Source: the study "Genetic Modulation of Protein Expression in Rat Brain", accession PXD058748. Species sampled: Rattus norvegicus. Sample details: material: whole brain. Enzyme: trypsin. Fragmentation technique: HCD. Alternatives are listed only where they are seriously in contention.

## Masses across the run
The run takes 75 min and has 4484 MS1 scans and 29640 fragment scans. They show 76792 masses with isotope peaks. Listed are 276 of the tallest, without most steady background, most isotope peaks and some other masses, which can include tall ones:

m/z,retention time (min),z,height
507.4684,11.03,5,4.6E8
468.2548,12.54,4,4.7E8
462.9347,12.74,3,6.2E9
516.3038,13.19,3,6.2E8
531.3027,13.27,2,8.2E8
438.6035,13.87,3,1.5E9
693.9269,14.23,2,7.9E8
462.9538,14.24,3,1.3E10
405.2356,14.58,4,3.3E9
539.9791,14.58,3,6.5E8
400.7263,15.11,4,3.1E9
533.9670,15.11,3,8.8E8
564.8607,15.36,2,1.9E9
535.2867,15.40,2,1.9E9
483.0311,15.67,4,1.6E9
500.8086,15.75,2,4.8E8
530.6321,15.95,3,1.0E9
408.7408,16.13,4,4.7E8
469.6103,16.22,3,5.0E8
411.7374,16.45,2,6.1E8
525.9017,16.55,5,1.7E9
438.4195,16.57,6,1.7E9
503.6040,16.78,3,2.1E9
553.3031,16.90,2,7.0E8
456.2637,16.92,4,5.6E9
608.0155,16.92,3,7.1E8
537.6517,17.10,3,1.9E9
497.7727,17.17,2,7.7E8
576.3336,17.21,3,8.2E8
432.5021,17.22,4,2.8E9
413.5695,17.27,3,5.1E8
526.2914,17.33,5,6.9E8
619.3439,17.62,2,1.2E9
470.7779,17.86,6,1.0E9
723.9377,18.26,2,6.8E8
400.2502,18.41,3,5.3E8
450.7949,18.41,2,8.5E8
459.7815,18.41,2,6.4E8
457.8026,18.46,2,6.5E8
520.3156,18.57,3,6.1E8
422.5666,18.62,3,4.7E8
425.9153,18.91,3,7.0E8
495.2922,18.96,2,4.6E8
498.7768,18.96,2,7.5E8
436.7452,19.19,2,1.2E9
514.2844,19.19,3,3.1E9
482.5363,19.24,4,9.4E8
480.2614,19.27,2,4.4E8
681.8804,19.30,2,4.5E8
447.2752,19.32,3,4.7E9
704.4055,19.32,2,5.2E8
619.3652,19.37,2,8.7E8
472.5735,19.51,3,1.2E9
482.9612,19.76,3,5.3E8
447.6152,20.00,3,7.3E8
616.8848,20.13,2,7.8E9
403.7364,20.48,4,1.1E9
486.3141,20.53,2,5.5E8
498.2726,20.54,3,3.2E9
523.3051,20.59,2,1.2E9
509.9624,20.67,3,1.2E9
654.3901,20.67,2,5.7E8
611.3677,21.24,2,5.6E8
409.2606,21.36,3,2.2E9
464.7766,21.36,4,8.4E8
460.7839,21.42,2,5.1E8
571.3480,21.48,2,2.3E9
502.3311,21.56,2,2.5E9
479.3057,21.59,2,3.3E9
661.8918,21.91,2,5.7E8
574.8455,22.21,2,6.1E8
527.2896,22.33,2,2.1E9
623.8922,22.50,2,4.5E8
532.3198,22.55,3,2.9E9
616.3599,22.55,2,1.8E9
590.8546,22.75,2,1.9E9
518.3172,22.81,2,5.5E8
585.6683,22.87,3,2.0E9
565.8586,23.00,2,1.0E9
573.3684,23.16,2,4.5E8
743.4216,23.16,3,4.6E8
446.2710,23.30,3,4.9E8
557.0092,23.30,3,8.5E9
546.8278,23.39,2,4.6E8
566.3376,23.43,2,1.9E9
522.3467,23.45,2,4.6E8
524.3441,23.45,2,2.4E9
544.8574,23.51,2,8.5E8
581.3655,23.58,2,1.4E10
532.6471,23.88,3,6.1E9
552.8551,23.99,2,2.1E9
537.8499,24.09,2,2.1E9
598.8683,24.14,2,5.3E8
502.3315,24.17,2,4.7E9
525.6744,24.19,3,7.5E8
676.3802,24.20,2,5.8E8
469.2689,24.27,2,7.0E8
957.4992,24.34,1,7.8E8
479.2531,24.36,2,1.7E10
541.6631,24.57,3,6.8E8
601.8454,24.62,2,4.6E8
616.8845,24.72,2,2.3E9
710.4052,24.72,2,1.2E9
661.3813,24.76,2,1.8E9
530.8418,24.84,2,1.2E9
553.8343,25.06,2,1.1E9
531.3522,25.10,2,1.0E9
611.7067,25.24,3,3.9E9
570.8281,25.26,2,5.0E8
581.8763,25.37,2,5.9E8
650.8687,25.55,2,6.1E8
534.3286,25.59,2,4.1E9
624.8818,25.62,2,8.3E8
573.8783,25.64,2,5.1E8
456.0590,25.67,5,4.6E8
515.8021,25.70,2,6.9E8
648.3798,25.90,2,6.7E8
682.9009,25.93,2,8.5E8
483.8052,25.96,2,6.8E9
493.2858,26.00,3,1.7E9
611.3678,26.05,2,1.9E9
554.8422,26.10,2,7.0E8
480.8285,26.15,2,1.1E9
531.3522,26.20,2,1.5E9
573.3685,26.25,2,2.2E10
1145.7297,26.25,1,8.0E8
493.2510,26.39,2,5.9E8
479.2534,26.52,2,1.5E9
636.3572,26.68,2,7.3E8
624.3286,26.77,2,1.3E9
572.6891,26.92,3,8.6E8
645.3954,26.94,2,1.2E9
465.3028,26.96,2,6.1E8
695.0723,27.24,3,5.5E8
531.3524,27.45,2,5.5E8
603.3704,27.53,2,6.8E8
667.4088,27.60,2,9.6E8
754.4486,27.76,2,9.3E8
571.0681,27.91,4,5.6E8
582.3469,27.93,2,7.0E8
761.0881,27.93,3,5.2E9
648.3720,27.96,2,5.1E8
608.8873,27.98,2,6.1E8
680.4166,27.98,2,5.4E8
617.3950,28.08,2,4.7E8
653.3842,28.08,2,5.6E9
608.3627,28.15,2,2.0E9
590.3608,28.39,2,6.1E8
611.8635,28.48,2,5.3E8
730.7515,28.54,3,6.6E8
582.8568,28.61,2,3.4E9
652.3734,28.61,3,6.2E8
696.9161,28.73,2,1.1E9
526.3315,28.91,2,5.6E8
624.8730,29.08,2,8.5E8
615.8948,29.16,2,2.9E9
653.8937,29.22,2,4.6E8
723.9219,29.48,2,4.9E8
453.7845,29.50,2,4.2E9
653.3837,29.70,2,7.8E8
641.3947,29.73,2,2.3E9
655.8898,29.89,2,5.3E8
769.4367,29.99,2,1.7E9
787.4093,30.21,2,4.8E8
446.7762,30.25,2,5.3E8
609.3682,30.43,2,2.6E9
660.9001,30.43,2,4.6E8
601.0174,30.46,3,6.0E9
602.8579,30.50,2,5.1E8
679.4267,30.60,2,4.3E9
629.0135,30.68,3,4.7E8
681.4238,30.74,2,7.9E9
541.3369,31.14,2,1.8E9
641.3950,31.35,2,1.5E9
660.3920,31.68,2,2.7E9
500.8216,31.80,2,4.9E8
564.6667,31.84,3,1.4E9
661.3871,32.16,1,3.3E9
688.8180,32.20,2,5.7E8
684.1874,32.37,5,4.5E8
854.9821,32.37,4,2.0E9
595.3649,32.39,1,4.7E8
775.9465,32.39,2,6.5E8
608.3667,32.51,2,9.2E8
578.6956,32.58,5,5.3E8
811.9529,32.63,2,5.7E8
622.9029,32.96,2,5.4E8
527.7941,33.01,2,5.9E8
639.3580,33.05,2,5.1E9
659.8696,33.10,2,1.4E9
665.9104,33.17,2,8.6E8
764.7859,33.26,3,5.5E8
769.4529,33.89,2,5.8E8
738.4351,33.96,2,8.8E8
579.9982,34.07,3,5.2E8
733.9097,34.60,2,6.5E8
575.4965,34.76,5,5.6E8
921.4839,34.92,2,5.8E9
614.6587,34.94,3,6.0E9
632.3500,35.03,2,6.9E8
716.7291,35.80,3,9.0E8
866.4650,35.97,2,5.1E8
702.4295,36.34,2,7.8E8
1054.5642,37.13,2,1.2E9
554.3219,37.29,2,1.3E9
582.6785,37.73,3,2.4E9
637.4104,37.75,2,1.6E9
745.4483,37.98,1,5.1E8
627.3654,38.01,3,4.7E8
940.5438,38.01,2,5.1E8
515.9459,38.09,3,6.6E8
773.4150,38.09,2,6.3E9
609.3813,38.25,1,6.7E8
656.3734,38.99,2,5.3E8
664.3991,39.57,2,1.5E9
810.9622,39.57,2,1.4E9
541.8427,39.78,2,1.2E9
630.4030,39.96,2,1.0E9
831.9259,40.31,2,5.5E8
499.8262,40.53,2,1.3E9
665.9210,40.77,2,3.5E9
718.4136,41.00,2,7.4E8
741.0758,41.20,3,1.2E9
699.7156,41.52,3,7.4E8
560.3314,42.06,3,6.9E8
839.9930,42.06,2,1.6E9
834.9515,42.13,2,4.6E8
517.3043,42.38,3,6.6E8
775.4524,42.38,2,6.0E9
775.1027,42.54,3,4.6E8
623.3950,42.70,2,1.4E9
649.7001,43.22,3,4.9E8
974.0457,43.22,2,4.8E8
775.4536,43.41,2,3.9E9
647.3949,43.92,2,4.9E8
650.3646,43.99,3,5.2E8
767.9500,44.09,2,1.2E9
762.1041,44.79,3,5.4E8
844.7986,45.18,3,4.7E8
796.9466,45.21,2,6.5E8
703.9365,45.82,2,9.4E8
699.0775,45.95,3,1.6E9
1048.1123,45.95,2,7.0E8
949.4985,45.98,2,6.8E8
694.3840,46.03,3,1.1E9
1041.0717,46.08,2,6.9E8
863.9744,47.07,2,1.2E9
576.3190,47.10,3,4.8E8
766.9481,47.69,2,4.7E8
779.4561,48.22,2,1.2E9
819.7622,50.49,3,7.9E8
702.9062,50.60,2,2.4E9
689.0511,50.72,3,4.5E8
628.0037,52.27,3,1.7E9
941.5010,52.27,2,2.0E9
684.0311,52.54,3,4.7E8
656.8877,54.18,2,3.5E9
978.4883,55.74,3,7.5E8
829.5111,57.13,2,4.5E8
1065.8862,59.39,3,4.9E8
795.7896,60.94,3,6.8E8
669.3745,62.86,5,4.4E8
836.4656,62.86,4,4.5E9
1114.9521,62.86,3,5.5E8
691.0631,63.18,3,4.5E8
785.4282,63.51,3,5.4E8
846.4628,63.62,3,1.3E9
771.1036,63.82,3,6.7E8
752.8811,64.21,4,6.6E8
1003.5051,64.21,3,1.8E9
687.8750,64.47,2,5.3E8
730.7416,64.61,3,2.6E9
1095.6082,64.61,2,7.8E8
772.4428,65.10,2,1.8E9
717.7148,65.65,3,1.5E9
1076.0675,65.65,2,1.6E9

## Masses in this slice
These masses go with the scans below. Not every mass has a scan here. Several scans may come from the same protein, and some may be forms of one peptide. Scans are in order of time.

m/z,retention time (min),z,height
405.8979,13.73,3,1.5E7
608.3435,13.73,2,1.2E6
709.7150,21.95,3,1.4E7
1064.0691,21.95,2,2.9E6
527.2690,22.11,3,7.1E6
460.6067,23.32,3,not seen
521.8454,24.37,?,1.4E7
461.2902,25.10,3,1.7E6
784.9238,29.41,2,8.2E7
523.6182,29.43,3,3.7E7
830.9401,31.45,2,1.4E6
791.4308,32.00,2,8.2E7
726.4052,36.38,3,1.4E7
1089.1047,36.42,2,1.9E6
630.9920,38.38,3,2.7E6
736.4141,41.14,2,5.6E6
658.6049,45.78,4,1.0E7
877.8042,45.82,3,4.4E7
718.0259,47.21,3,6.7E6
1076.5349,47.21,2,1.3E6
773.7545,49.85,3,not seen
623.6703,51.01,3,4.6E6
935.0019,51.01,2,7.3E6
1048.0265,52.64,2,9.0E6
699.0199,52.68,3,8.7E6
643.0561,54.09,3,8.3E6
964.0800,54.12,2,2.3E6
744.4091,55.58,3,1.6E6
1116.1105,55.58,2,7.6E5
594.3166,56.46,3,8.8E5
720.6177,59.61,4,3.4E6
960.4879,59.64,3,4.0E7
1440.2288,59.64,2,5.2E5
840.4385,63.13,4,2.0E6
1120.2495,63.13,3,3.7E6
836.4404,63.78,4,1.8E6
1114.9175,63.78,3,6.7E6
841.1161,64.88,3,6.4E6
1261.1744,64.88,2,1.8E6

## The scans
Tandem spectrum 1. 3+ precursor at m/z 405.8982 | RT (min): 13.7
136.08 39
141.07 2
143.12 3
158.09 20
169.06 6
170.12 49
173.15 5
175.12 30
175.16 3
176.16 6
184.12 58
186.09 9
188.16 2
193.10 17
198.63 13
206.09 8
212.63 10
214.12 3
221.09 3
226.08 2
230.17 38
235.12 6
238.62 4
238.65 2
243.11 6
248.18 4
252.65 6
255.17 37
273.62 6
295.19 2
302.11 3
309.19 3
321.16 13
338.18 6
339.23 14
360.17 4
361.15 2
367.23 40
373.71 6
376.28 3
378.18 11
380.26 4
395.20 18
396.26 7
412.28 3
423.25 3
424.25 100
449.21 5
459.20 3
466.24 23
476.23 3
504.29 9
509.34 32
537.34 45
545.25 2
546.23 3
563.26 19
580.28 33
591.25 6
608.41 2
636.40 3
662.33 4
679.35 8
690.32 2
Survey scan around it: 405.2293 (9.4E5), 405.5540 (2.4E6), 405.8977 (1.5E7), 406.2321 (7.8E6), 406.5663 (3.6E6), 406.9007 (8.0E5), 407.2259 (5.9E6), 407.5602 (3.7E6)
Identified fragments: 175.12 -> y1; 338.18 -> y2; 395.20 -> y3; 466.24 -> y4; 580.28 -> y5; 679.35 -> y6; 367.23 -> b1; 184.12 -> b1^2; 424.25 -> b2; 212.63 -> b2^2; 537.34 -> b3; 636.40 -> b4; 158.09 -> y1-17; 321.16 -> y2-17; 378.18 -> y3-17; 449.21 -> y4-17; 563.26 -> y5-17; 662.33 -> y6-17; 339.23 -> a1; 396.26 -> a2; 509.34 -> a3; 608.41 -> a4; 186.09 -> internal-NA; 193.10 -> internal-GY-28; 214.12 -> internal-VN; 221.09 -> internal-GY; 243.11 -> internal-NAG; 136.08 -> immonium Y; 230.17 -> tag ion
Assignment: [TMT6plex]-HGLVNAGYR
Chance of being right: 99%
Source protein: Sarcosine dehydrogenase, mitochondrial (Sardh, Q64380)

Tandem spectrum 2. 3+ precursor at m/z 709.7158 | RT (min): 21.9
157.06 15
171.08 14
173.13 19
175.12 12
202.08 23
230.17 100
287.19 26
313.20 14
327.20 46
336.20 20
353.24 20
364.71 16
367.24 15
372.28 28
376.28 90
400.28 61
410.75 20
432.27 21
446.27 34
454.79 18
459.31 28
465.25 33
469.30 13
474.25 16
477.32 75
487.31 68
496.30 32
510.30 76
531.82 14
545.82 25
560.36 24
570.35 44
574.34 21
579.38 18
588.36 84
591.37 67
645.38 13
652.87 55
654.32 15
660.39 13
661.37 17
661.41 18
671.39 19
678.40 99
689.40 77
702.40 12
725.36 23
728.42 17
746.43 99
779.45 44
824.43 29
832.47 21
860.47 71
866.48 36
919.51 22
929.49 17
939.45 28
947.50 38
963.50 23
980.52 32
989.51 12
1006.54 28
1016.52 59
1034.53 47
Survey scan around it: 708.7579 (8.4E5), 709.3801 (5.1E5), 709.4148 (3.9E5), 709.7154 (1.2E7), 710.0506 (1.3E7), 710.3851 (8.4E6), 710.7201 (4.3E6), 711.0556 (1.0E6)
Identified fragments: 376.28 -> y1; 477.32 -> y2; 591.37 -> y3; 678.40 -> y4; 779.45 -> y5; 866.48 -> y6; 980.52 -> y7; 287.19 -> b1; 400.28 -> b2; 487.31 -> b3; 588.36 -> b4; 689.40 -> b5; 746.43 -> b6; 860.47 -> b7; 947.50 -> b8; 1034.53 -> b9; 574.34 -> y3-17; 660.39 -> y4-18; 661.37 -> y4-17; 963.50 -> y7-17; 469.30 -> b3-18; 570.35 -> b4-18; 671.39 -> b5-18; 728.42 -> b6-18; 929.49 -> b8-18; 1016.52 -> b9-18; 372.28 -> a2; 459.31 -> a3; 560.36 -> a4; 661.41 -> a5; 832.47 -> a7; 919.51 -> a8; 1006.54 -> a9; 202.08 -> internal-NS; 230.17 -> tag ion
Assignment: [TMT6plex]-GLSTTGNSSLNSTSNTK[TMT6plex]
Chance of being right: 99%
Source protein: Zinc finger RNA-binding protein (Zfr, Q562A2)

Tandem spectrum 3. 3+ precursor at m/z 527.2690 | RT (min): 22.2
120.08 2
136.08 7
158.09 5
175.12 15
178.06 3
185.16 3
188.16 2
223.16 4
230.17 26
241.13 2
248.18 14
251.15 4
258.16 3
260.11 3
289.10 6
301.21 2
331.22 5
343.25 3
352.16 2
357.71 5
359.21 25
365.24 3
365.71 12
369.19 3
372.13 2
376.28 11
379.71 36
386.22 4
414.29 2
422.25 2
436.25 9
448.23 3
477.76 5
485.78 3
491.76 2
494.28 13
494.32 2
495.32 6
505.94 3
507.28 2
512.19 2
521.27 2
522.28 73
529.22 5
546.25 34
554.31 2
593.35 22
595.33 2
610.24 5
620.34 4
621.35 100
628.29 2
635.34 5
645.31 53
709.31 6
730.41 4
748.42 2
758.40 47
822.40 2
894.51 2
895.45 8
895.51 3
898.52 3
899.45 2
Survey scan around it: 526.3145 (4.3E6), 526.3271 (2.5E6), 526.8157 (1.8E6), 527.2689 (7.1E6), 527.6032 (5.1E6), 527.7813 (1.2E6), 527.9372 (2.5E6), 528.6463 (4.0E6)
Identified fragments: 175.12 -> y1; 610.24 -> y4; 709.31 -> y5; 822.40 -> y6; 359.21 -> b1; 522.28 -> b2; 621.35 -> b3; 758.40 -> b4; 379.71 -> b4^2; 436.25 -> b5^2; 485.78 -> b6^2; 158.09 -> y1-17; 258.16 -> y2-64; 386.22 -> y3-64; 546.25 -> y4-64; 645.31 -> y5-64; 895.45 -> y7-64; 331.22 -> a1; 494.28 -> a2; 593.35 -> a3; 730.41 -> a4; 505.94 -> precursor-64^3; 223.16 -> internal-HL-28; 251.15 -> internal-HL; 260.11 -> internal-VC[Carbamidomethyl]; 289.10 -> internal-C[Carbamidomethyl]Q; 136.08 -> immonium Y; 230.17 -> tag ion
Assignment: [TMT6plex]-EYVHLVC[Carbamidomethyl]QM[Oxidation]R
Chance of being right: 99%
Source protein: E3 ubiquitin-protein ligase HUWE1 (Huwe1, P51593)

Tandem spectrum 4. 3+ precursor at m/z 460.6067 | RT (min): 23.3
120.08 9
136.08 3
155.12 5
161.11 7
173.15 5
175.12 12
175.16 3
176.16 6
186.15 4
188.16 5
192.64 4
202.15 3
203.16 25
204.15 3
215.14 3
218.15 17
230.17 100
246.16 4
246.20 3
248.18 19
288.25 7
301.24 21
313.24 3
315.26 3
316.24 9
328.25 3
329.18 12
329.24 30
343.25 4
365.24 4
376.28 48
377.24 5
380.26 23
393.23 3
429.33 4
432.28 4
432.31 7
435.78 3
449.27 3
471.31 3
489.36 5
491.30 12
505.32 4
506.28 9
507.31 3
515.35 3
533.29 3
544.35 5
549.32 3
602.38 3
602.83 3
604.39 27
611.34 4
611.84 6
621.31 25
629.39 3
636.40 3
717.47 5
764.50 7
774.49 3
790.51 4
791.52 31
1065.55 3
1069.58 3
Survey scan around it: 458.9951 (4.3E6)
Identified fragments: 175.12 -> y1; 380.26 -> y4^2; 377.24 -> b1; 506.28 -> b2; 621.31 -> b3; 515.35 -> y2-17; 629.39 -> y3-17; 120.08 -> immonium F; 230.17 -> tag ion
Assignment: [TMT6plex]-FEDLNK[TMT6plex]R
Chance of being right: 90%
Source protein: Guanine nucleotide-binding protein G(i) subunit alpha-2 (Gnai2, P04897) (or a close relative)

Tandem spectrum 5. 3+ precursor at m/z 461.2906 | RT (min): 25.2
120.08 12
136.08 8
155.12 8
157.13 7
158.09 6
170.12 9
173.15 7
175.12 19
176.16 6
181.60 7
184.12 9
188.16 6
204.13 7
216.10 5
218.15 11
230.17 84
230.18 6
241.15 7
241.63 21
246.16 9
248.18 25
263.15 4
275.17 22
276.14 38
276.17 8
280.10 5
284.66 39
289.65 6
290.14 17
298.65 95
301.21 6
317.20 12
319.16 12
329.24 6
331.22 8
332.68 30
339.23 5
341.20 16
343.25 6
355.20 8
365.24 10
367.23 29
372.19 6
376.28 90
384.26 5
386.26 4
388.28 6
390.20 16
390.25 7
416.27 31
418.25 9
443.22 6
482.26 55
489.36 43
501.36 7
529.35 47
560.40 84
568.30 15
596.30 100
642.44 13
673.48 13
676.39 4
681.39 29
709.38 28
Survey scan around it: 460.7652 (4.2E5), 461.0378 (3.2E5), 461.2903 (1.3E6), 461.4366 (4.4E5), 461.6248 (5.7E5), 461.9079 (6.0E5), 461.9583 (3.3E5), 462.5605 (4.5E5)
Identified fragments: 376.28 -> y1; 489.36 -> y2; 560.40 -> y3; 673.48 -> y4; 367.23 -> b1; 184.12 -> b1^2; 482.26 -> b2; 241.63 -> b2^2; 596.30 -> b3; 298.65 -> b3^2; 709.38 -> b4; 355.20 -> b4^2; 289.65 -> b3-18^2; 290.14 -> b3-17^2; 339.23 -> a1; 568.30 -> a3; 681.39 -> a4; 230.17 -> tag ion
Assignment: [TMT6plex]-HDNIIAIK[TMT6plex]
Chance of being right: 99%
Source protein: Mitogen-activated protein kinase 7 (Mapk7, P0C865)

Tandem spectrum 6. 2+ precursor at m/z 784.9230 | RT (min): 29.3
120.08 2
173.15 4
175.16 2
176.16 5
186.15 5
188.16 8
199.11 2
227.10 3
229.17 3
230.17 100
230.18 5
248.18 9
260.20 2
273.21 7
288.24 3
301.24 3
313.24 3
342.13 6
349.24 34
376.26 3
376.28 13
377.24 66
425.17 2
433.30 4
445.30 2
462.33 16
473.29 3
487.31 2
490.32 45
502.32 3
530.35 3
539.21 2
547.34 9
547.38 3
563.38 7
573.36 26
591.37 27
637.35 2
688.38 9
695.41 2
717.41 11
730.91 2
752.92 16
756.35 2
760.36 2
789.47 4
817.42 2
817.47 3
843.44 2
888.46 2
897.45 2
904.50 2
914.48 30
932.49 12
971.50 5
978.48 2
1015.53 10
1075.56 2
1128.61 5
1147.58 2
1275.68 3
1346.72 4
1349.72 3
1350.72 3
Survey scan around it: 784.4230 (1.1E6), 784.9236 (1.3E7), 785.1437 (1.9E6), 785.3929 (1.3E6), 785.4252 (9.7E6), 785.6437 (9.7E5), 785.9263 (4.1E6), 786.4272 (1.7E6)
Identified fragments: 376.28 -> y1; 637.35 -> y3; 978.48 -> y6; 377.24 -> b1; 490.32 -> b2; 591.37 -> b3; 817.47 -> b5; 932.49 -> b6; 473.29 -> y2-17; 688.38 -> y4-64; 817.42 -> y5-64; 1015.53 -> y7-64; 1128.61 -> y8-64; 573.36 -> b3-18; 914.48 -> b6-18; 349.24 -> a1; 462.33 -> a2; 563.38 -> a3; 789.47 -> a5; 904.50 -> a6; 752.92 -> precursor-64^2; 199.11 -> internal-TP; 227.10 -> internal-PE; 342.13 -> internal-PED; 120.08 -> immonium F; 230.17 -> tag ion
Assignment: [TMT6plex]-FITPEDM[Oxidation]NK[TMT6plex]
Chance of being right: 99%
Source protein: Heat shock 70 kDa protein 4L (Hspa4l, F7F2F3)

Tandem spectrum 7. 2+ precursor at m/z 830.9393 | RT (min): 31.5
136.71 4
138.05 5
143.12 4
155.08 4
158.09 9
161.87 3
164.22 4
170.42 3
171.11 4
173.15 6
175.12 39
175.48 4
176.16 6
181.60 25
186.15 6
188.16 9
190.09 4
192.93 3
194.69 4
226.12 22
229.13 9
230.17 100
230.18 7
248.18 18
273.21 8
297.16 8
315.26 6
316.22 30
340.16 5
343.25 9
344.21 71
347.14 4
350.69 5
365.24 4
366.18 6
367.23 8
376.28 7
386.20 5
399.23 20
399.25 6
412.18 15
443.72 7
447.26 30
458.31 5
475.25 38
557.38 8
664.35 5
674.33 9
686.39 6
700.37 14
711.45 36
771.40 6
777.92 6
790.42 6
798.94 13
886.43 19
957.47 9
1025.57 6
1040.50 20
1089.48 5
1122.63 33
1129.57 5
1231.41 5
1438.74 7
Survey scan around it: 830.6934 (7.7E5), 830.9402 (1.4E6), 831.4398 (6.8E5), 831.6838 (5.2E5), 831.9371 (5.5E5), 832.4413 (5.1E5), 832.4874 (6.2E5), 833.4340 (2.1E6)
Identified fragments: 175.12 -> y1; 458.31 -> y4; 557.38 -> y5; 344.21 -> b1; 475.25 -> b2; 700.37 -> b4; 771.40 -> b5; 886.43 -> b6; 957.47 -> b7; 158.09 -> y1-17; 229.13 -> y2-17; 711.45 -> y7-64; 1025.57 -> y10-64; 1122.63 -> y11-64; 1040.50 -> b8-64; 316.22 -> a1; 447.26 -> a2; 798.94 -> precursor-64^2; 297.16 -> internal-PQA; 412.18 -> internal-PQAD; 230.17 -> tag ion
Assignment: [TMT6plex]-NMPQADAM[Oxidation]VLVAR
Chance of being right: 99%
Source protein: Nuclear receptor coactivator 5 (Ncoa5, A0A8I6AHM9)

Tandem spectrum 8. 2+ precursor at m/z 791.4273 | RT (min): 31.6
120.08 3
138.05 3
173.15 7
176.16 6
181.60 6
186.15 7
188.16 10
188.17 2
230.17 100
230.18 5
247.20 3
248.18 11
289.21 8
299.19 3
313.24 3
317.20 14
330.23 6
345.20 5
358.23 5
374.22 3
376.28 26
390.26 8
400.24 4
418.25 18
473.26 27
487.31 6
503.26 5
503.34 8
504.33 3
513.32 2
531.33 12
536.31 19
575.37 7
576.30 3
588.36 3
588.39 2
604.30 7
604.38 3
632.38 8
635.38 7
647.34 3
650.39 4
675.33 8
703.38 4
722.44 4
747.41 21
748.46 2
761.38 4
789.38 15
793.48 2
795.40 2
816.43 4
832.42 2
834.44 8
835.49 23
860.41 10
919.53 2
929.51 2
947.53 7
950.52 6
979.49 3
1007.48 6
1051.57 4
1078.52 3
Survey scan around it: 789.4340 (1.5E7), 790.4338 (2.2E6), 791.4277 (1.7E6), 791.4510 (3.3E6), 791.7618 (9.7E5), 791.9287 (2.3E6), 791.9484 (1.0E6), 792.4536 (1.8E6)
Identified fragments: 376.28 -> y1; 504.33 -> y2; 575.37 -> y3; 722.44 -> y4; 793.48 -> y5; 358.23 -> b1; 473.26 -> b2; 604.30 -> b3; 675.33 -> b4; 789.38 -> b5; 860.41 -> b6; 1007.48 -> b7; 1078.52 -> b8; 487.31 -> y2-17; 330.23 -> a1; 576.30 -> a3; 647.34 -> a4; 761.38 -> a5; 832.42 -> a6; 979.49 -> a7; 120.08 -> immonium F; 230.17 -> tag ion
Assignment: [TMT6plex]-QDMANAFAQK[TMT6plex]
Chance of being right: 99%
Source protein: Engulfment and cell motility 2 (Elmo2, A0A8I6G6K9)
Probable co-eluting peptide: [TMT6plex]-STLTDSLVC[Carbamidomethyl]K[TMT6plex] (2+, m/z 791.45): 418.25 -> b2; 531.33 -> b3; 536.31 -> y2; 632.38 -> b4; 635.38 -> y3; 747.41 -> b5; 748.46 -> y4; 834.44 -> b6; 835.49 -> y5; 947.53 -> b7; 950.52 -> y6; 1051.57 -> y7

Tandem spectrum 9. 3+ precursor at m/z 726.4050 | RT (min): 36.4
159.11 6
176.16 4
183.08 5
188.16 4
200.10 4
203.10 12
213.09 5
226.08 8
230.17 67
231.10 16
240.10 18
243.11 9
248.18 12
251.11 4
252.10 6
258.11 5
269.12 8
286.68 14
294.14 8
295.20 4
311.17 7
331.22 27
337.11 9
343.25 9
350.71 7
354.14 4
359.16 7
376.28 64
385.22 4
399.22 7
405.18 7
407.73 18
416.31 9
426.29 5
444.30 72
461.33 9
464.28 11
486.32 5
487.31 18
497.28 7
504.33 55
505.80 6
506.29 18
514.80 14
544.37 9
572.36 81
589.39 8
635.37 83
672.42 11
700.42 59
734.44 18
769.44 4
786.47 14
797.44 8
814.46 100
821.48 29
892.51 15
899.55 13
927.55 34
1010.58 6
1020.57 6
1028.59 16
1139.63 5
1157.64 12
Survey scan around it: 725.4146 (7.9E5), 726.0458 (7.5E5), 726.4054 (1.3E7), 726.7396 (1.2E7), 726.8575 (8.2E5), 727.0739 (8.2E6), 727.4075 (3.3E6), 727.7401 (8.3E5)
Identified fragments: 376.28 -> y1; 504.33 -> y2; 635.37 -> y3; 734.44 -> y4; 821.48 -> y5; 892.51 -> y6; 1020.57 -> y7; 331.22 -> b1; 444.30 -> b2; 572.36 -> b3; 700.42 -> b4; 814.46 -> b5; 927.55 -> b6; 1028.59 -> b7; 1157.64 -> b8; 486.32 -> y2-18; 487.31 -> y2-17; 426.29 -> b2-18; 797.44 -> b5-17; 1010.58 -> b7-18; 1139.63 -> b8-18; 416.31 -> a2; 544.37 -> a3; 672.42 -> a4; 786.47 -> a5; 899.55 -> a6; 200.10 -> internal-QA; 203.10 -> internal-TE-28; 213.09 -> internal-TE-18; 231.10 -> internal-TE; 240.10 -> internal-EQ-18; 243.11 -> internal-QN; 258.11 -> internal-EQ; 359.16 -> internal-TEQ; 230.17 -> tag ion
Assignment: [TMT6plex]-TIQQNITEQASVMQK[TMT6plex]
Chance of being right: 99%
Source protein: Deubiquitinating protein VCPIP1 (Vcpip1, Q8CF97)

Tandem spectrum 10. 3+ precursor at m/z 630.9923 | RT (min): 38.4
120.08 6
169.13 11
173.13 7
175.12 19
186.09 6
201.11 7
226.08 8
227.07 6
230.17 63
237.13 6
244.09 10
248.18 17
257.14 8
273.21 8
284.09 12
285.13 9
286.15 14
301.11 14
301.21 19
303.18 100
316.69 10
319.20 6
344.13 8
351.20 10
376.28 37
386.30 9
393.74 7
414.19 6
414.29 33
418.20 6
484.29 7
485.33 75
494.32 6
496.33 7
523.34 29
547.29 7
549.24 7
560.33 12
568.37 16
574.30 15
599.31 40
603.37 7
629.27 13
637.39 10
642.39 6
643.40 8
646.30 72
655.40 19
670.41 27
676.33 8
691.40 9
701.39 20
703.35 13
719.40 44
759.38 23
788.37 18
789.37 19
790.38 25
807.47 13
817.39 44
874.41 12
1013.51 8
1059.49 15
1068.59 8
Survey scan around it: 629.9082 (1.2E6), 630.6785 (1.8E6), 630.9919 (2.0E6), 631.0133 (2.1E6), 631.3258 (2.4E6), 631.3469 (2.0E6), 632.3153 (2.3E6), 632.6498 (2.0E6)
Identified fragments: 175.12 -> y1; 303.18 -> y2; 418.20 -> y3; 549.24 -> y4; 646.30 -> y5; 759.38 -> y6; 874.41 -> y7; 1059.49 -> y9; 301.21 -> b1; 414.29 -> b2; 485.33 -> b3; 719.40 -> b5; 286.15 -> y2-17; 629.27 -> y5-17; 568.37 -> b4-64; 655.40 -> b5-64; 701.39 -> b5-18; 1068.59 -> b9-64; 273.21 -> a1; 386.30 -> a2; 691.40 -> a5; 186.09 -> internal-GQ; 244.09 -> internal-QD; 301.11 -> internal-GQD; 344.13 -> internal-PMD; 230.17 -> tag ion
Assignment: [TMT6plex]-AIAM[Oxidation]SLGQDIPMDQR
Chance of being right: 99%
Source protein: E3 ubiquitin-protein ligase HUWE1 (Huwe1, P51593)

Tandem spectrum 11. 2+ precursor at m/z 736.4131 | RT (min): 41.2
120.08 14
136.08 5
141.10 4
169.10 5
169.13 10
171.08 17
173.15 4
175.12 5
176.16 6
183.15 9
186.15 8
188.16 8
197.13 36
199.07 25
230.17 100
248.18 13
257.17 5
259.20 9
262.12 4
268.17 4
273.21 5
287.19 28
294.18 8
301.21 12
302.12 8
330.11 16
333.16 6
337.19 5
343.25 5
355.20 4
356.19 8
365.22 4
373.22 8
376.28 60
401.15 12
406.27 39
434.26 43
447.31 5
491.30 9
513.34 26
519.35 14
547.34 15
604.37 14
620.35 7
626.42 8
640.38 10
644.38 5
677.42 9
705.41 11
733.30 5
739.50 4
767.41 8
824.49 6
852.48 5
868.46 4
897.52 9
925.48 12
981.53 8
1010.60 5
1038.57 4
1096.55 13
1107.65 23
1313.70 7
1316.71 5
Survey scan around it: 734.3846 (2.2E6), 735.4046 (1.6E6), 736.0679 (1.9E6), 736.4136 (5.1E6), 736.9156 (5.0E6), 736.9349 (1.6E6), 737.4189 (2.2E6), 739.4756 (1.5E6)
Identified fragments: 376.28 -> y1; 491.30 -> y2; 620.35 -> y3; 767.41 -> y4; 868.46 -> y5; 925.48 -> y6; 1038.57 -> y7; 287.19 -> b1; 434.26 -> b2; 547.34 -> b3; 604.37 -> b4; 705.41 -> b5; 852.48 -> b6; 981.53 -> b7; 1096.55 -> b8; 259.20 -> a1; 406.27 -> a2; 519.35 -> a3; 677.42 -> a5; 824.49 -> a6; 120.08 -> immonium F; 230.17 -> tag ion
Assignment: [TMT6plex]-GFIGTFEDK[TMT6plex]
Chance of being right: 99%
Source protein: Platelet-derived growth factor receptor beta (Pdgfrb, Q05030)

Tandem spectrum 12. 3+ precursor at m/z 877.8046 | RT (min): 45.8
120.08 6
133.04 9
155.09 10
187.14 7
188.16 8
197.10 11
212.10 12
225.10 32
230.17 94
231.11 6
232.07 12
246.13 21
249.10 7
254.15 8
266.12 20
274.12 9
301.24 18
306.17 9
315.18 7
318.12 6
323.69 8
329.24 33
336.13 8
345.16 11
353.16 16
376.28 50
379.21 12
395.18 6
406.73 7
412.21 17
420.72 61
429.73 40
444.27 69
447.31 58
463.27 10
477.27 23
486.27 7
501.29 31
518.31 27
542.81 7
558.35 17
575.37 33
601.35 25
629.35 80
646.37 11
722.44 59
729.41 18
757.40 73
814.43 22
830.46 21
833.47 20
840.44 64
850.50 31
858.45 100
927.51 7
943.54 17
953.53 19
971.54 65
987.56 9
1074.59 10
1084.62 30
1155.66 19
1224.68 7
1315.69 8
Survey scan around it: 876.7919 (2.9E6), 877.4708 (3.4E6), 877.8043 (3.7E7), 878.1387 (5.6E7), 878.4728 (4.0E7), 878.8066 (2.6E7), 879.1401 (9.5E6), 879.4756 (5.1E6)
Identified fragments: 376.28 -> y1; 447.31 -> y2; 575.37 -> y3; 722.44 -> y4; 850.50 -> y5; 987.56 -> y6; 1074.59 -> y7; 329.24 -> b1; 444.27 -> b2; 501.29 -> b3; 629.35 -> b4; 757.40 -> b5; 858.45 -> b6; 971.54 -> b7; 1084.62 -> b8; 1155.66 -> b9; 1315.69 -> b10; 558.35 -> y3-17; 833.47 -> y5-17; 840.44 -> b6-18; 953.53 -> b7-18; 301.24 -> a1; 601.35 -> a4; 729.41 -> a5; 830.46 -> a6; 943.54 -> a7; 197.10 -> internal-SH-28; 225.10 -> internal-SH; 232.07 -> internal-AC[Carbamidomethyl]; 246.13 -> internal-C[Carbamidomethyl]I-28; 266.12 -> internal-HQ; 274.12 -> internal-C[Carbamidomethyl]I; 345.16 -> internal-IAC[Carbamidomethyl]; 353.16 -> internal-SHQ; 120.08 -> immonium F; 133.04 -> immonium C(cam); 230.17 -> tag ion
Assignment: [TMT6plex]-VDGQQTIIAC[Carbamidomethyl]IESHQFQAK[TMT6plex]
Chance of being right: 99%
Source protein: F-actin-capping protein subunit alpha-2 (Capza2, Q3T1K5)

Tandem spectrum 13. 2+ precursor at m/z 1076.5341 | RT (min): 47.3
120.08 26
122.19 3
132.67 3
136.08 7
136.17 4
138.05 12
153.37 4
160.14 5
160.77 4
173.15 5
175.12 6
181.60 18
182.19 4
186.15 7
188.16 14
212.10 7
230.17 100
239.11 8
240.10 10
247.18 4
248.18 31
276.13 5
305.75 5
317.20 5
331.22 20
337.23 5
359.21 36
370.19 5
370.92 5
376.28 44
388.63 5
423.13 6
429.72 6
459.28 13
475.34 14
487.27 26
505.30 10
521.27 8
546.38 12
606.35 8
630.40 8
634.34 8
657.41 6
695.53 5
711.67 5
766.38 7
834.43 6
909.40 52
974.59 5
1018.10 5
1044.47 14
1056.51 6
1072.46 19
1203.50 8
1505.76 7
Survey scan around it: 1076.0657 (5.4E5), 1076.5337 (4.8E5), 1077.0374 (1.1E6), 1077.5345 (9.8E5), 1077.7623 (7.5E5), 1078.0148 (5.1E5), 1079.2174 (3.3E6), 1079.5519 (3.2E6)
Identified fragments: 376.28 -> y1; 475.34 -> y2; 546.38 -> y3; 359.21 -> b1; 487.27 -> b2; 634.34 -> b3; 909.40 -> b5; 1072.46 -> b6; 1203.50 -> b7; 657.41 -> y4-17; 331.22 -> a1; 459.28 -> a2; 606.35 -> a3; 1044.47 -> a6; 276.13 -> internal-QF; 423.13 -> internal-FC[Carbamidomethyl]D; 120.08 -> immonium F; 136.08 -> immonium Y; 230.17 -> tag ion
Assignment: [TMT6plex]-EQFC[Carbamidomethyl]DYMFQQAVK[TMT6plex]
Chance of being right: 99%
Source protein: Protein pelota homolog (Pelo, Q5XIP1)

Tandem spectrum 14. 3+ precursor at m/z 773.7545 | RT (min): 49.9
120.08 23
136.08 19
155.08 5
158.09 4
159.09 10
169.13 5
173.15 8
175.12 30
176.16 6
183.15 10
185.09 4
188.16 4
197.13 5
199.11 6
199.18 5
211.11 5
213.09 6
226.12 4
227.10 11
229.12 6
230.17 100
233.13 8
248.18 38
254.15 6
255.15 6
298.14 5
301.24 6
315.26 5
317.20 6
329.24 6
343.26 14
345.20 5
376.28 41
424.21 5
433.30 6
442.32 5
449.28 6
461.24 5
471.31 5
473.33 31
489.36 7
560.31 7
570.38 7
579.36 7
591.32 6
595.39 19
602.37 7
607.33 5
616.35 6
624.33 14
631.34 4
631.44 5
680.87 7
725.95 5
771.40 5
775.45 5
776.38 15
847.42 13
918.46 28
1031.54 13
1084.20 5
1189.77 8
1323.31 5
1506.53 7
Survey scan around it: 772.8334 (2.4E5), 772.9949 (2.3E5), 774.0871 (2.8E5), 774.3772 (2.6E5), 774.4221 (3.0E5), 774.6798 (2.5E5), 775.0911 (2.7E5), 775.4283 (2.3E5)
Identified fragments: 376.28 -> y1; 473.33 -> y2; 602.37 -> y3; 461.24 -> b2; 560.31 -> b3; 776.38 -> b5; 847.42 -> b6; 918.46 -> b7; 1031.54 -> b8; 230.17 -> tag ion
Assignment: [TMT6plex]-C[Carbamidomethyl]AVSEAAIILNSC[Carbamidomethyl]VEPK[TMT6plex]
Chance of being right: 99%
Source protein: Zinc finger RNA-binding protein (Zfr, Q562A2)

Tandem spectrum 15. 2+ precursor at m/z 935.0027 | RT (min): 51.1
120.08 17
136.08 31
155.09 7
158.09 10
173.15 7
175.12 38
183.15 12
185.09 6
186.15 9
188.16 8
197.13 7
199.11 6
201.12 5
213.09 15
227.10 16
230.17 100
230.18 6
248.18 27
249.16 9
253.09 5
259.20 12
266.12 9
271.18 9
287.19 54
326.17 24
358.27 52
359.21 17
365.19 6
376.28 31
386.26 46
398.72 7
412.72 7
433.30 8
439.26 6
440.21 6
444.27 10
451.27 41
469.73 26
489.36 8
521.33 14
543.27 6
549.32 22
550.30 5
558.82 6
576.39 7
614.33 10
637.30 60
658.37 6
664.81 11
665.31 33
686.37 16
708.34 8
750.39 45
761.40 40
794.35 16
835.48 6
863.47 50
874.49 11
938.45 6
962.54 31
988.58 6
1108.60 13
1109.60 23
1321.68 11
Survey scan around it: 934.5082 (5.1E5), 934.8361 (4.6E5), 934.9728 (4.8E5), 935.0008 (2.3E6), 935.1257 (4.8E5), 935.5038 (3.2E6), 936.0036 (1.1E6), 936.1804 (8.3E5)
Identified fragments: 175.12 -> y1; 451.27 -> y3; 1108.60 -> y10; 287.19 -> b1; 386.26 -> b2; 549.32 -> b3; 761.40 -> b5; 874.49 -> b6; 158.09 -> y1-17; 271.18 -> y2-17; 259.20 -> a1; 358.27 -> a2; 521.33 -> a3; 326.17 -> internal-PDL; 439.26 -> internal-PDLL; 136.08 -> immonium Y; 230.17 -> tag ion
Assignment: [TMT6plex]-GVYPDLLATSGDYLR
Chance of being right: 99%
Source protein: DDB1- and CUL4-associated factor 7 (Dcaf7, A6HJZ8)
Probable co-eluting peptide: [TMT6plex]-EYDLIVHQLATYPEVNNSIK[TMT6plex] (3+, m/z 935.51): 376.28 -> y1; 489.36 -> y2; 576.39 -> y3; 637.30 -> b3; 750.39 -> b4; 863.47 -> b5; 962.54 -> b6

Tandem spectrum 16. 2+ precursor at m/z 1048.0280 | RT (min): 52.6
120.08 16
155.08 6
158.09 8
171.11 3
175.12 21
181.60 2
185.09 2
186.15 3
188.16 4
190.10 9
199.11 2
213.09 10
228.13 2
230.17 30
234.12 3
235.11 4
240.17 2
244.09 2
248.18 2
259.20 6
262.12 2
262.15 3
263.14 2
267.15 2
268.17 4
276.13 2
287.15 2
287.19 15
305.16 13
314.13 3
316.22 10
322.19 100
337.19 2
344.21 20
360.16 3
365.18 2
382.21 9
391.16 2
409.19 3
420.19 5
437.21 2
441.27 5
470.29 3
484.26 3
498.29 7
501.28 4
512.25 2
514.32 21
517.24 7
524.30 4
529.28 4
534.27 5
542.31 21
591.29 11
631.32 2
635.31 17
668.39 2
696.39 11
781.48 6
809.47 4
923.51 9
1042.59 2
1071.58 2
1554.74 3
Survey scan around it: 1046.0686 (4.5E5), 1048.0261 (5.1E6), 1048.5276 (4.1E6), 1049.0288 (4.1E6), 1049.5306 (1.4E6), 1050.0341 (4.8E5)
Identified fragments: 175.12 -> y1; 322.19 -> y2; 437.21 -> y3; 534.27 -> y4; 635.31 -> y5; 287.19 -> b1; 344.21 -> b2; 441.27 -> b3; 542.31 -> b4; 696.39 -> b6; 809.47 -> b7; 923.51 -> b8; 158.09 -> y1-17; 305.16 -> y2-17; 420.19 -> y3-17; 517.24 -> y4-17; 524.30 -> b4-18; 259.20 -> a1; 316.22 -> a2; 514.32 -> a4; 668.39 -> a6; 781.48 -> a7; 155.08 -> internal-GP; 171.11 -> internal-GL; 185.09 -> internal-PD-28; 199.11 -> internal-PT; 213.09 -> internal-PD; 228.13 -> internal-LN; 234.12 -> internal-NF-28; 244.09 -> internal-QD; 262.12 -> internal-NF; 268.17 -> internal-PGL; 276.13 -> internal-FQ; 314.13 -> internal-DTP; 360.16 -> internal-PDF; 382.21 -> internal-PGLN; 391.16 -> internal-FQD; 409.19 -> internal-NFF; 529.28 -> internal-PGLNF; 120.08 -> immonium F; 230.17 -> tag ion
Assignment: [TMT6plex]-GGPTPGLNFFQDTPDFR
Chance of being right: 99%
Source protein: Diacylglycerol kinase gamma (Dgkg, P49620)

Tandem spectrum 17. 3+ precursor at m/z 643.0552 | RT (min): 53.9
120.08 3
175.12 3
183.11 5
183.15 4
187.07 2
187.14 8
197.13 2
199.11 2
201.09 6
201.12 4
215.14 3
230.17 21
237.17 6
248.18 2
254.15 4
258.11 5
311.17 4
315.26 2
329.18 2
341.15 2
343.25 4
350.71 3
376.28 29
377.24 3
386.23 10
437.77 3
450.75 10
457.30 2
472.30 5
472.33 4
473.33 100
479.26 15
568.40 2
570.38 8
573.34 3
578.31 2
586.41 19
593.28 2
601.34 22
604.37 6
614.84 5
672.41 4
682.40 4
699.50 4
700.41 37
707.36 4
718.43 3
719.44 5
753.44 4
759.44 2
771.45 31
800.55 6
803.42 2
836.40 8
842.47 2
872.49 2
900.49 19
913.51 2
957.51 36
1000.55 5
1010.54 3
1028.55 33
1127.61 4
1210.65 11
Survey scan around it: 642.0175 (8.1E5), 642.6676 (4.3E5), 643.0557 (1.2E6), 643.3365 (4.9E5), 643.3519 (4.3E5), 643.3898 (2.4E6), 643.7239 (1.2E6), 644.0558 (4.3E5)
Identified fragments: 376.28 -> y1; 473.33 -> y2; 237.17 -> y2^2; 586.41 -> y3; 699.50 -> y4; 800.55 -> y5; 343.25 -> b1; 472.30 -> b2; 601.34 -> b3; 700.41 -> b4; 771.45 -> b5; 900.49 -> b6; 957.51 -> b7; 1028.55 -> b8; 1127.61 -> b9; 568.40 -> y3-18; 682.40 -> b4-18; 753.44 -> b5-18; 1010.54 -> b8-18; 1210.65 -> b10-18; 315.26 -> a1; 573.34 -> a3; 672.41 -> a4; 872.49 -> a6; 1000.55 -> a8; 183.11 -> internal-VT-18; 187.07 -> internal-EG; 187.14 -> internal-TI-28; 197.13 -> internal-TI-18; 201.09 -> internal-AE; 201.12 -> internal-VT; 215.14 -> internal-TI; 258.11 -> internal-AEG; 329.18 -> internal-GAVT; 230.17 -> tag ion
Assignment: [TMT6plex]-LEEVAEGAVTILPK[TMT6plex]
Chance of being right: 99%
Source protein: Metabotropic glutamate receptor 4 (Grm4, P31423)

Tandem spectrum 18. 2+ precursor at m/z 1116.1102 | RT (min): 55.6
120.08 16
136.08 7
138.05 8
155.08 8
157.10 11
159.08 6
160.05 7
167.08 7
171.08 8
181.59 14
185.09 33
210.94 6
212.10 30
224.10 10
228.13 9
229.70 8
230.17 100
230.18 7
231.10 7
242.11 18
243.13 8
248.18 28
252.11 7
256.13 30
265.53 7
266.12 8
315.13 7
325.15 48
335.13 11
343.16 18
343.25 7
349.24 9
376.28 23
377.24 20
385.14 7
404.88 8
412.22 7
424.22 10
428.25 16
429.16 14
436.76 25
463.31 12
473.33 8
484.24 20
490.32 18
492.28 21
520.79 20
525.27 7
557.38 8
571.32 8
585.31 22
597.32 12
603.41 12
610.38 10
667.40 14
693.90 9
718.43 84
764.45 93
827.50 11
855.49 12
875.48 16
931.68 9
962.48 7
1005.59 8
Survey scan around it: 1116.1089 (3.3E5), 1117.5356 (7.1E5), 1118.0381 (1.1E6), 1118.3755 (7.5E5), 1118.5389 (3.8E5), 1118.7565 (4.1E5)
Identified fragments: 376.28 -> y1; 463.31 -> y2; 610.38 -> y3; 667.40 -> y4; 764.45 -> y5; 1005.59 -> y7; 185.09 -> b2; 256.13 -> b3; 343.16 -> b4; 875.48 -> y6-17; 167.08 -> b2-18; 325.15 -> b4-18; 424.22 -> b5-18; 525.27 -> b6-18; 157.10 -> a2; 228.13 -> a3; 224.10 -> internal-SPG-18; 242.11 -> internal-SPG; 484.24 -> internal-PGSLE; 597.32 -> internal-PGSLEL; 120.08 -> immonium F; 230.17 -> tag ion
Assignment: [Acetyl]-AAASVTSPGSLELLQPGFSK[TMT6plex]
Chance of being right: 90%
Source protein: TNF receptor-associated factor (Traf2, B5DFH7)

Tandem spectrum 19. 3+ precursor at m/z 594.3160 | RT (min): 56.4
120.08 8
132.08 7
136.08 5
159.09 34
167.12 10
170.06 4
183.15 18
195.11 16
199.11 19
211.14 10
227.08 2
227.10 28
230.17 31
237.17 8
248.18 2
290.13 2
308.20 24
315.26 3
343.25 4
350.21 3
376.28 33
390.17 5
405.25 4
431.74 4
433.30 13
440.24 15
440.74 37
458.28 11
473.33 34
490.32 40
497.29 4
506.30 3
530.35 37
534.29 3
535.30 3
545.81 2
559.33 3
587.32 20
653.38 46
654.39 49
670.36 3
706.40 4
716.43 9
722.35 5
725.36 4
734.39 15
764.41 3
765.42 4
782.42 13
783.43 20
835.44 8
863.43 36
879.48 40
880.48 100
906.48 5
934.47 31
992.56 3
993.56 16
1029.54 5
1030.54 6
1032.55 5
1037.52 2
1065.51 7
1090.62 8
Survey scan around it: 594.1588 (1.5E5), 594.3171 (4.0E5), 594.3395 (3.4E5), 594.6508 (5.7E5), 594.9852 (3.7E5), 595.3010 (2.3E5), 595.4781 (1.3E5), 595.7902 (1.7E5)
Identified fragments: 376.28 -> y1; 473.33 -> y2; 237.17 -> y2^2; 530.35 -> y3; 716.43 -> y4; 343.25 -> b1; 458.28 -> b2; 587.32 -> b3; 734.39 -> b4; 863.43 -> b5; 934.47 -> b6; 1065.51 -> b7; 350.21 -> y4-17^2; 1029.54 -> y7-18; 315.26 -> a1; 559.33 -> a3; 706.40 -> a4; 835.44 -> a5; 906.48 -> a6; 1037.52 -> a7; 120.08 -> immonium F; 159.09 -> immonium W; 230.17 -> tag ion; 1030.54 -> y7-18 13C
Assignment: [TMT6plex]-IDEFEAMWGPK[TMT6plex]
Chance of being right: 99%
Source protein: Radixin (Rdx, Q5PQK5)

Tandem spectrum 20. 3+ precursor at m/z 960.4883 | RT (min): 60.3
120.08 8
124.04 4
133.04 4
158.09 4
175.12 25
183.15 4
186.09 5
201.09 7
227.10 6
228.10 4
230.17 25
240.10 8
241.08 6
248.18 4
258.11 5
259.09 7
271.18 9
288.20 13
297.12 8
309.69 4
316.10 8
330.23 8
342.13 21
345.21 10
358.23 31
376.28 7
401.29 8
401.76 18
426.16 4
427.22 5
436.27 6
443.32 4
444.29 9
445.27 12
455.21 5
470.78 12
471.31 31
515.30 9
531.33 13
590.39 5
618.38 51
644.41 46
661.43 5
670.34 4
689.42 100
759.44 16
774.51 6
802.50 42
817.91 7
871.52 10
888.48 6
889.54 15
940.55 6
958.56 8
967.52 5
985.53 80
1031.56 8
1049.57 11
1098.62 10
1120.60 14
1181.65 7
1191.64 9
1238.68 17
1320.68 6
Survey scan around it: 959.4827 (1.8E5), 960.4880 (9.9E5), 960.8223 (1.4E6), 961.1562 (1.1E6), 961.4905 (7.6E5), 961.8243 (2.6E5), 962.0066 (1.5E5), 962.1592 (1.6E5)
Identified fragments: 175.12 -> y1; 288.20 -> y2; 444.29 -> y4; 531.33 -> y5; 644.41 -> y6; 759.44 -> y7; 888.48 -> y8; 985.53 -> y9; 1098.62 -> y10; 358.23 -> b1; 471.31 -> b2; 618.38 -> b3; 689.42 -> b4; 802.50 -> b5; 889.54 -> b6; 1049.57 -> b7; 1120.60 -> b8; 1191.64 -> b9; 1320.68 -> b10; 158.09 -> y1-17; 271.18 -> y2-17; 967.52 -> y9-18; 1181.65 -> y11-64; 1238.68 -> y12-64; 871.52 -> b6-18; 1031.56 -> b7-18; 330.23 -> a1; 443.32 -> a2; 590.39 -> a3; 661.43 -> a4; 774.51 -> a5; 186.09 -> internal-QG; 201.09 -> internal-AE; 227.10 -> internal-PE; 240.10 -> internal-EQ-18; 241.08 -> internal-EE-18; 258.11 -> internal-EQ; 259.09 -> internal-EE; 342.13 -> internal-PED; 455.21 -> internal-LPED; 120.08 -> immonium F; 133.04 -> immonium C(cam); 230.17 -> tag ion
Assignment: [TMT6plex]-QLFALSC[Carbamidomethyl]AAEEQGM[Oxidation]LPEDLSGVIR
Chance of being right: 99%
Source protein: Guanine nucleotide-binding protein G(i) subunit alpha-2 (Gnai2, P04897)

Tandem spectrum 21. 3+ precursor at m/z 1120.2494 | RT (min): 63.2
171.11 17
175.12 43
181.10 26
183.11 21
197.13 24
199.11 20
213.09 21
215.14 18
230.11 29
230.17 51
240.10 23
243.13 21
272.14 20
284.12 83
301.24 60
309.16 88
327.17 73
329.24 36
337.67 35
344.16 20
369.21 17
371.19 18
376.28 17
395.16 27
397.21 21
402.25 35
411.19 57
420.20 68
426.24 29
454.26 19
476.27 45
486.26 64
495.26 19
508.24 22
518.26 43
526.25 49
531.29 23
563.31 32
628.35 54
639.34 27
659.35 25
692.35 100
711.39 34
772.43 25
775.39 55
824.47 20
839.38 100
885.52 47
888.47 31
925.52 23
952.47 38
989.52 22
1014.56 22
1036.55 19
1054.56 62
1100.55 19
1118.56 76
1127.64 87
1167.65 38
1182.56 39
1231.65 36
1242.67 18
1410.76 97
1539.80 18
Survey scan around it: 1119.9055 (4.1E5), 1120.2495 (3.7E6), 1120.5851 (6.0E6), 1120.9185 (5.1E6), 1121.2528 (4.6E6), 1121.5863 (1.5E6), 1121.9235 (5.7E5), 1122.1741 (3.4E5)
Identified fragments: 175.12 -> y1; 402.25 -> y3; 531.29 -> y4; 659.35 -> y5; 772.43 -> y6; 885.52 -> y7; 1014.56 -> y8; 1127.64 -> y9; 1242.67 -> y10; 1410.76 -> y12; 1539.80 -> y13; 329.24 -> b1; 476.27 -> b2; 563.31 -> b3; 692.35 -> b4; 839.38 -> b5; 952.47 -> b6; 1182.56 -> b8; 272.14 -> y2-17; 628.35 -> b4-64; 775.39 -> b5-64; 888.47 -> b6-64; 989.52 -> b7-64; 1118.56 -> b8-64; 1231.65 -> b9-64; 301.24 -> a1; 284.12 -> internal-PAD; 309.16 -> internal-PTQ-18; 327.17 -> internal-PTQ; 371.19 -> internal-LQE; 397.21 -> internal-VEPA; 426.24 -> internal-VPTQ; 526.25 -> internal-PADLE; 639.34 -> internal-PADLEL; 230.17 -> tag ion
Assignment: [TMT6plex]-VM[Oxidation]SEM[Oxidation]LTELVPTQVEPADLELLQELNR
Chance of being right: 99%
Source protein: Target of myb1 homolog (Chicken) (Tom1, Q5XI21)

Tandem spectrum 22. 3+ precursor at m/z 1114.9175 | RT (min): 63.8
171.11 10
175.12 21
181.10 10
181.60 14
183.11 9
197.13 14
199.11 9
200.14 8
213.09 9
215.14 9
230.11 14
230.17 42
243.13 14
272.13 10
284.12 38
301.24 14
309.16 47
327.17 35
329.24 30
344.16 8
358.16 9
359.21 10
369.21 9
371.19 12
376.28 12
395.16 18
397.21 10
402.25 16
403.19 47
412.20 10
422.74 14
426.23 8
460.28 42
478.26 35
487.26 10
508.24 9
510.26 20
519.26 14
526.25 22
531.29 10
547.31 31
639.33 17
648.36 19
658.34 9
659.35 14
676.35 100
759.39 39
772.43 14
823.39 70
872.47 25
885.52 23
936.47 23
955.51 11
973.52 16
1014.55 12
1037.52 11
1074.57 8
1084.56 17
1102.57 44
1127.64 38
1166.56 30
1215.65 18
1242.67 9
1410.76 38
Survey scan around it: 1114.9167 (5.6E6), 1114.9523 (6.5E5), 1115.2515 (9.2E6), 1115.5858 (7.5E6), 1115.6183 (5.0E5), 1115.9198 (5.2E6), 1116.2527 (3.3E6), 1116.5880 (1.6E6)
Relative to scan 21, the neutral mass is about 16.00 Da lighter. Shared peaks include scan 21's y4, y5, y6, y7, y8, y9, y10 and y12. Shifted by that mass: that scan's b2 to 460.28, b3 to 547.31, b4 to 676.35, b5 to 823.39, b6 to 936.47.
Identified fragments: 175.12 -> y1; 402.25 -> y3; 531.29 -> y4; 659.35 -> y5; 772.43 -> y6; 885.52 -> y7; 1014.55 -> y8; 1127.64 -> y9; 1242.67 -> y10; 1410.76 -> y12; 329.24 -> b1; 460.28 -> b2; 547.31 -> b3; 676.35 -> b4; 823.39 -> b5; 936.47 -> b6; 1037.52 -> b7; 1166.56 -> b8; 272.13 -> y2-17; 658.34 -> b4-18; 759.39 -> b5-64; 872.47 -> b6-64; 973.52 -> b7-64; 1102.57 -> b8-64; 1215.65 -> b9-64; 301.24 -> a1; 648.36 -> a4; 171.11 -> internal-PT-28; 181.10 -> internal-PT-18; 197.13 -> internal-VP; 199.11 -> internal-PT; 215.14 -> internal-LT; 230.11 -> internal-TQ; 243.13 -> internal-EL; 284.12 -> internal-PAD; 309.16 -> internal-PTQ-18; 327.17 -> internal-PTQ; 358.16 -> internal-DLE; 371.19 -> internal-LQE; 397.21 -> internal-VEPA; 426.23 -> internal-VPTQ; 526.25 -> internal-PADLE; 639.33 -> internal-PADLEL; 230.17 -> tag ion
Assignment: [TMT6plex]-VMSEM[Oxidation]LTELVPTQVEPADLELLQELNR
Chance of being right: 99%
Source protein: Target of myb1 homolog (Chicken) (Tom1, Q5XI21)

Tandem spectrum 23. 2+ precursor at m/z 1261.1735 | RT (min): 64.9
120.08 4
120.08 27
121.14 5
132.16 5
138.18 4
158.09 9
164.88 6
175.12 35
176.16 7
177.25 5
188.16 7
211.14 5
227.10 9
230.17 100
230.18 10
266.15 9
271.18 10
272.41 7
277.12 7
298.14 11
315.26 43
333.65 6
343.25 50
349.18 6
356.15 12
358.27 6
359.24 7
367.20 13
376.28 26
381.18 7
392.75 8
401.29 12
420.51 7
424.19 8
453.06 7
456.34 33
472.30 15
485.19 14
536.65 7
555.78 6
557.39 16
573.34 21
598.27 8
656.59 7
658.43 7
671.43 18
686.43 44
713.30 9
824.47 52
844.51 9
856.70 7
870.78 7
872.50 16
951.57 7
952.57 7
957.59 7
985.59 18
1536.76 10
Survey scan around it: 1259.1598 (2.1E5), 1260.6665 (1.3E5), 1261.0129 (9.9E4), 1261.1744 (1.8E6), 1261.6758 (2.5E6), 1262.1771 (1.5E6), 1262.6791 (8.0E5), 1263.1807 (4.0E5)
Identified fragments: 175.12 -> y1; 401.29 -> y3; 824.47 -> y6; 1536.76 -> y12; 343.25 -> b1; 456.34 -> b2; 557.39 -> b3; 671.43 -> b4; 872.50 -> b6; 985.59 -> b7; 158.09 -> y1-17; 271.18 -> y2-17; 315.26 -> a1; 844.51 -> a6; 957.59 -> a7; 211.14 -> internal-LP; 227.10 -> internal-PE; 277.12 -> internal-FE; 356.15 -> internal-PEE; 424.19 -> internal-FFE; 485.19 -> internal-PEEE; 598.27 -> internal-PEEEL; 713.30 -> internal-PEEELD; 120.08 -> immonium F; 230.17 -> tag ion
Assignment: [TMT6plex]-ILTNSNLPEEELDFFEILR
Chance of being right: 99%
Source protein: poly(A)-specific ribonuclease (Cnot7, A0ABZ3NNN6)

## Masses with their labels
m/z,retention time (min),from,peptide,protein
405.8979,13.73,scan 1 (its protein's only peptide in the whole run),[TMT6plex]-HGLVNAGYR,Sardh (rests on one peptide)
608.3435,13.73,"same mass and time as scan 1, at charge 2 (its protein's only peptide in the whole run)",[TMT6plex]-HGLVNAGYR,Sardh (rests on one peptide)
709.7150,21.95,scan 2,[TMT6plex]-GLSTTGNSSLNSTSNTK[TMT6plex],Zfr
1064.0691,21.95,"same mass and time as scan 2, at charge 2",[TMT6plex]-GLSTTGNSSLNSTSNTK[TMT6plex],Zfr
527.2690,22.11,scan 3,[TMT6plex]-EYVHLVC[Carbamidomethyl]QM[Oxidation]R,Huwe1
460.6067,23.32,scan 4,[TMT6plex]-FEDLNK[TMT6plex]R,Gnai2 (or a close relative)
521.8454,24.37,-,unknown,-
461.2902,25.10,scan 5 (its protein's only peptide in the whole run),[TMT6plex]-HDNIIAIK[TMT6plex],Mapk7 (rests on one peptide)
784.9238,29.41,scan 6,[TMT6plex]-FITPEDM[Oxidation]NK[TMT6plex],Hspa4l
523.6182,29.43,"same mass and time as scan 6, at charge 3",[TMT6plex]-FITPEDM[Oxidation]NK[TMT6plex],Hspa4l
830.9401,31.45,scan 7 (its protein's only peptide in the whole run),[TMT6plex]-NMPQADAM[Oxidation]VLVAR,Ncoa5 (rests on one peptide)
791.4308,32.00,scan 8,[TMT6plex]-QDMANAFAQK[TMT6plex],Elmo2
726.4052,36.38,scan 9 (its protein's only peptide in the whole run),[TMT6plex]-TIQQNITEQASVMQK[TMT6plex],Vcpip1 (rests on one peptide)
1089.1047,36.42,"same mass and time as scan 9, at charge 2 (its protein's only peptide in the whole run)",[TMT6plex]-TIQQNITEQASVMQK[TMT6plex],Vcpip1 (rests on one peptide)
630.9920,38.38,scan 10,[TMT6plex]-AIAM[Oxidation]SLGQDIPMDQR,Huwe1
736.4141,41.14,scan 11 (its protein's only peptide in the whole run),[TMT6plex]-GFIGTFEDK[TMT6plex],Pdgfrb (rests on one peptide)
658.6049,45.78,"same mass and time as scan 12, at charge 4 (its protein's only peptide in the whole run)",[TMT6plex]-VDGQQTIIAC[Carbamidomethyl]IESHQFQAK[TMT6plex],Capza2 (rests on one peptide)
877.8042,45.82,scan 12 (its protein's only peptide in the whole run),[TMT6plex]-VDGQQTIIAC[Carbamidomethyl]IESHQFQAK[TMT6plex],Capza2 (rests on one peptide)
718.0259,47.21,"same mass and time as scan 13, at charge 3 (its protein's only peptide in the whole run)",[TMT6plex]-EQFC[Carbamidomethyl]DYMFQQAVK[TMT6plex],Pelo (rests on one peptide)
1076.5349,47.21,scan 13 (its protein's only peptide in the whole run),[TMT6plex]-EQFC[Carbamidomethyl]DYMFQQAVK[TMT6plex],Pelo (rests on one peptide)
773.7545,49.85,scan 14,[TMT6plex]-C[Carbamidomethyl]AVSEAAIILNSC[Carbamidomethyl]VEPK[TMT6plex],Zfr
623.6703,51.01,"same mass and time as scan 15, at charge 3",[TMT6plex]-GVYPDLLATSGDYLR,Dcaf7
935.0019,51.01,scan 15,[TMT6plex]-GVYPDLLATSGDYLR,Dcaf7
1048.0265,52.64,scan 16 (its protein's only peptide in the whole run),[TMT6plex]-GGPTPGLNFFQDTPDFR,Dgkg (rests on one peptide)
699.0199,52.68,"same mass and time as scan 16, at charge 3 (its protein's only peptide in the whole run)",[TMT6plex]-GGPTPGLNFFQDTPDFR,Dgkg (rests on one peptide)
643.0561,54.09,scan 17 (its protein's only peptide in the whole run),[TMT6plex]-LEEVAEGAVTILPK[TMT6plex],Grm4 (rests on one peptide)
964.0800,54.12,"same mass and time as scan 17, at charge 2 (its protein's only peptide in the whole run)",[TMT6plex]-LEEVAEGAVTILPK[TMT6plex],Grm4 (rests on one peptide)
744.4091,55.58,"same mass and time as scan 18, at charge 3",[Acetyl]-AAASVTSPGSLELLQPGFSK[TMT6plex],Traf2
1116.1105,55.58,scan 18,[Acetyl]-AAASVTSPGSLELLQPGFSK[TMT6plex],Traf2
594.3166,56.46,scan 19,[TMT6plex]-IDEFEAMWGPK[TMT6plex],Rdx
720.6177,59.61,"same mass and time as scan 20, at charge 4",[TMT6plex]-QLFALSC[Carbamidomethyl]AAEEQGM[Oxidation]LPEDLSGVIR,Gnai2
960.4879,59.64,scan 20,[TMT6plex]-QLFALSC[Carbamidomethyl]AAEEQGM[Oxidation]LPEDLSGVIR,Gnai2
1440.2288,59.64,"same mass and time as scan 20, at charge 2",[TMT6plex]-QLFALSC[Carbamidomethyl]AAEEQGM[Oxidation]LPEDLSGVIR,Gnai2
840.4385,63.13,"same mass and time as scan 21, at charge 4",[TMT6plex]-VM[Oxidation]SEM[Oxidation]LTELVPTQVEPADLELLQELNR,Tom1
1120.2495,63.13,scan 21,[TMT6plex]-VM[Oxidation]SEM[Oxidation]LTELVPTQVEPADLELLQELNR,Tom1
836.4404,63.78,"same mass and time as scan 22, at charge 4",[TMT6plex]-VMSEM[Oxidation]LTELVPTQVEPADLELLQELNR,Tom1
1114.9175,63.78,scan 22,[TMT6plex]-VMSEM[Oxidation]LTELVPTQVEPADLELLQELNR,Tom1
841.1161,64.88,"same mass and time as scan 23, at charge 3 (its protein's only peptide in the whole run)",[TMT6plex]-ILTNSNLPEEELDFFEILR,Cnot7 (rests on one peptide)
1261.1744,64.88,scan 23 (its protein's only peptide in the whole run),[TMT6plex]-ILTNSNLPEEELDFFEILR,Cnot7 (rests on one peptide)

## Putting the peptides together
- Scans 2 and 14: 2 peptides of Zinc finger RNA-binding protein (Zfr, Q562A2). These scans cover residues 466-482 and 843-859 of its 1073 residues.
- Scans 3 and 10: 2 peptides of E3 ubiquitin-protein ligase HUWE1 (Huwe1, P51593). These scans cover residues 1454-1468 and 4285-4294 of its 4454 residues.
- Scans 4 and 20: 2 peptides of Guanine nucleotide-binding protein G(i) subunit alpha-2 (Gnai2, P04897). These scans cover residues 106-129 and 308-314 of its 355 residues. 1 of the peptides could also come from a close relative.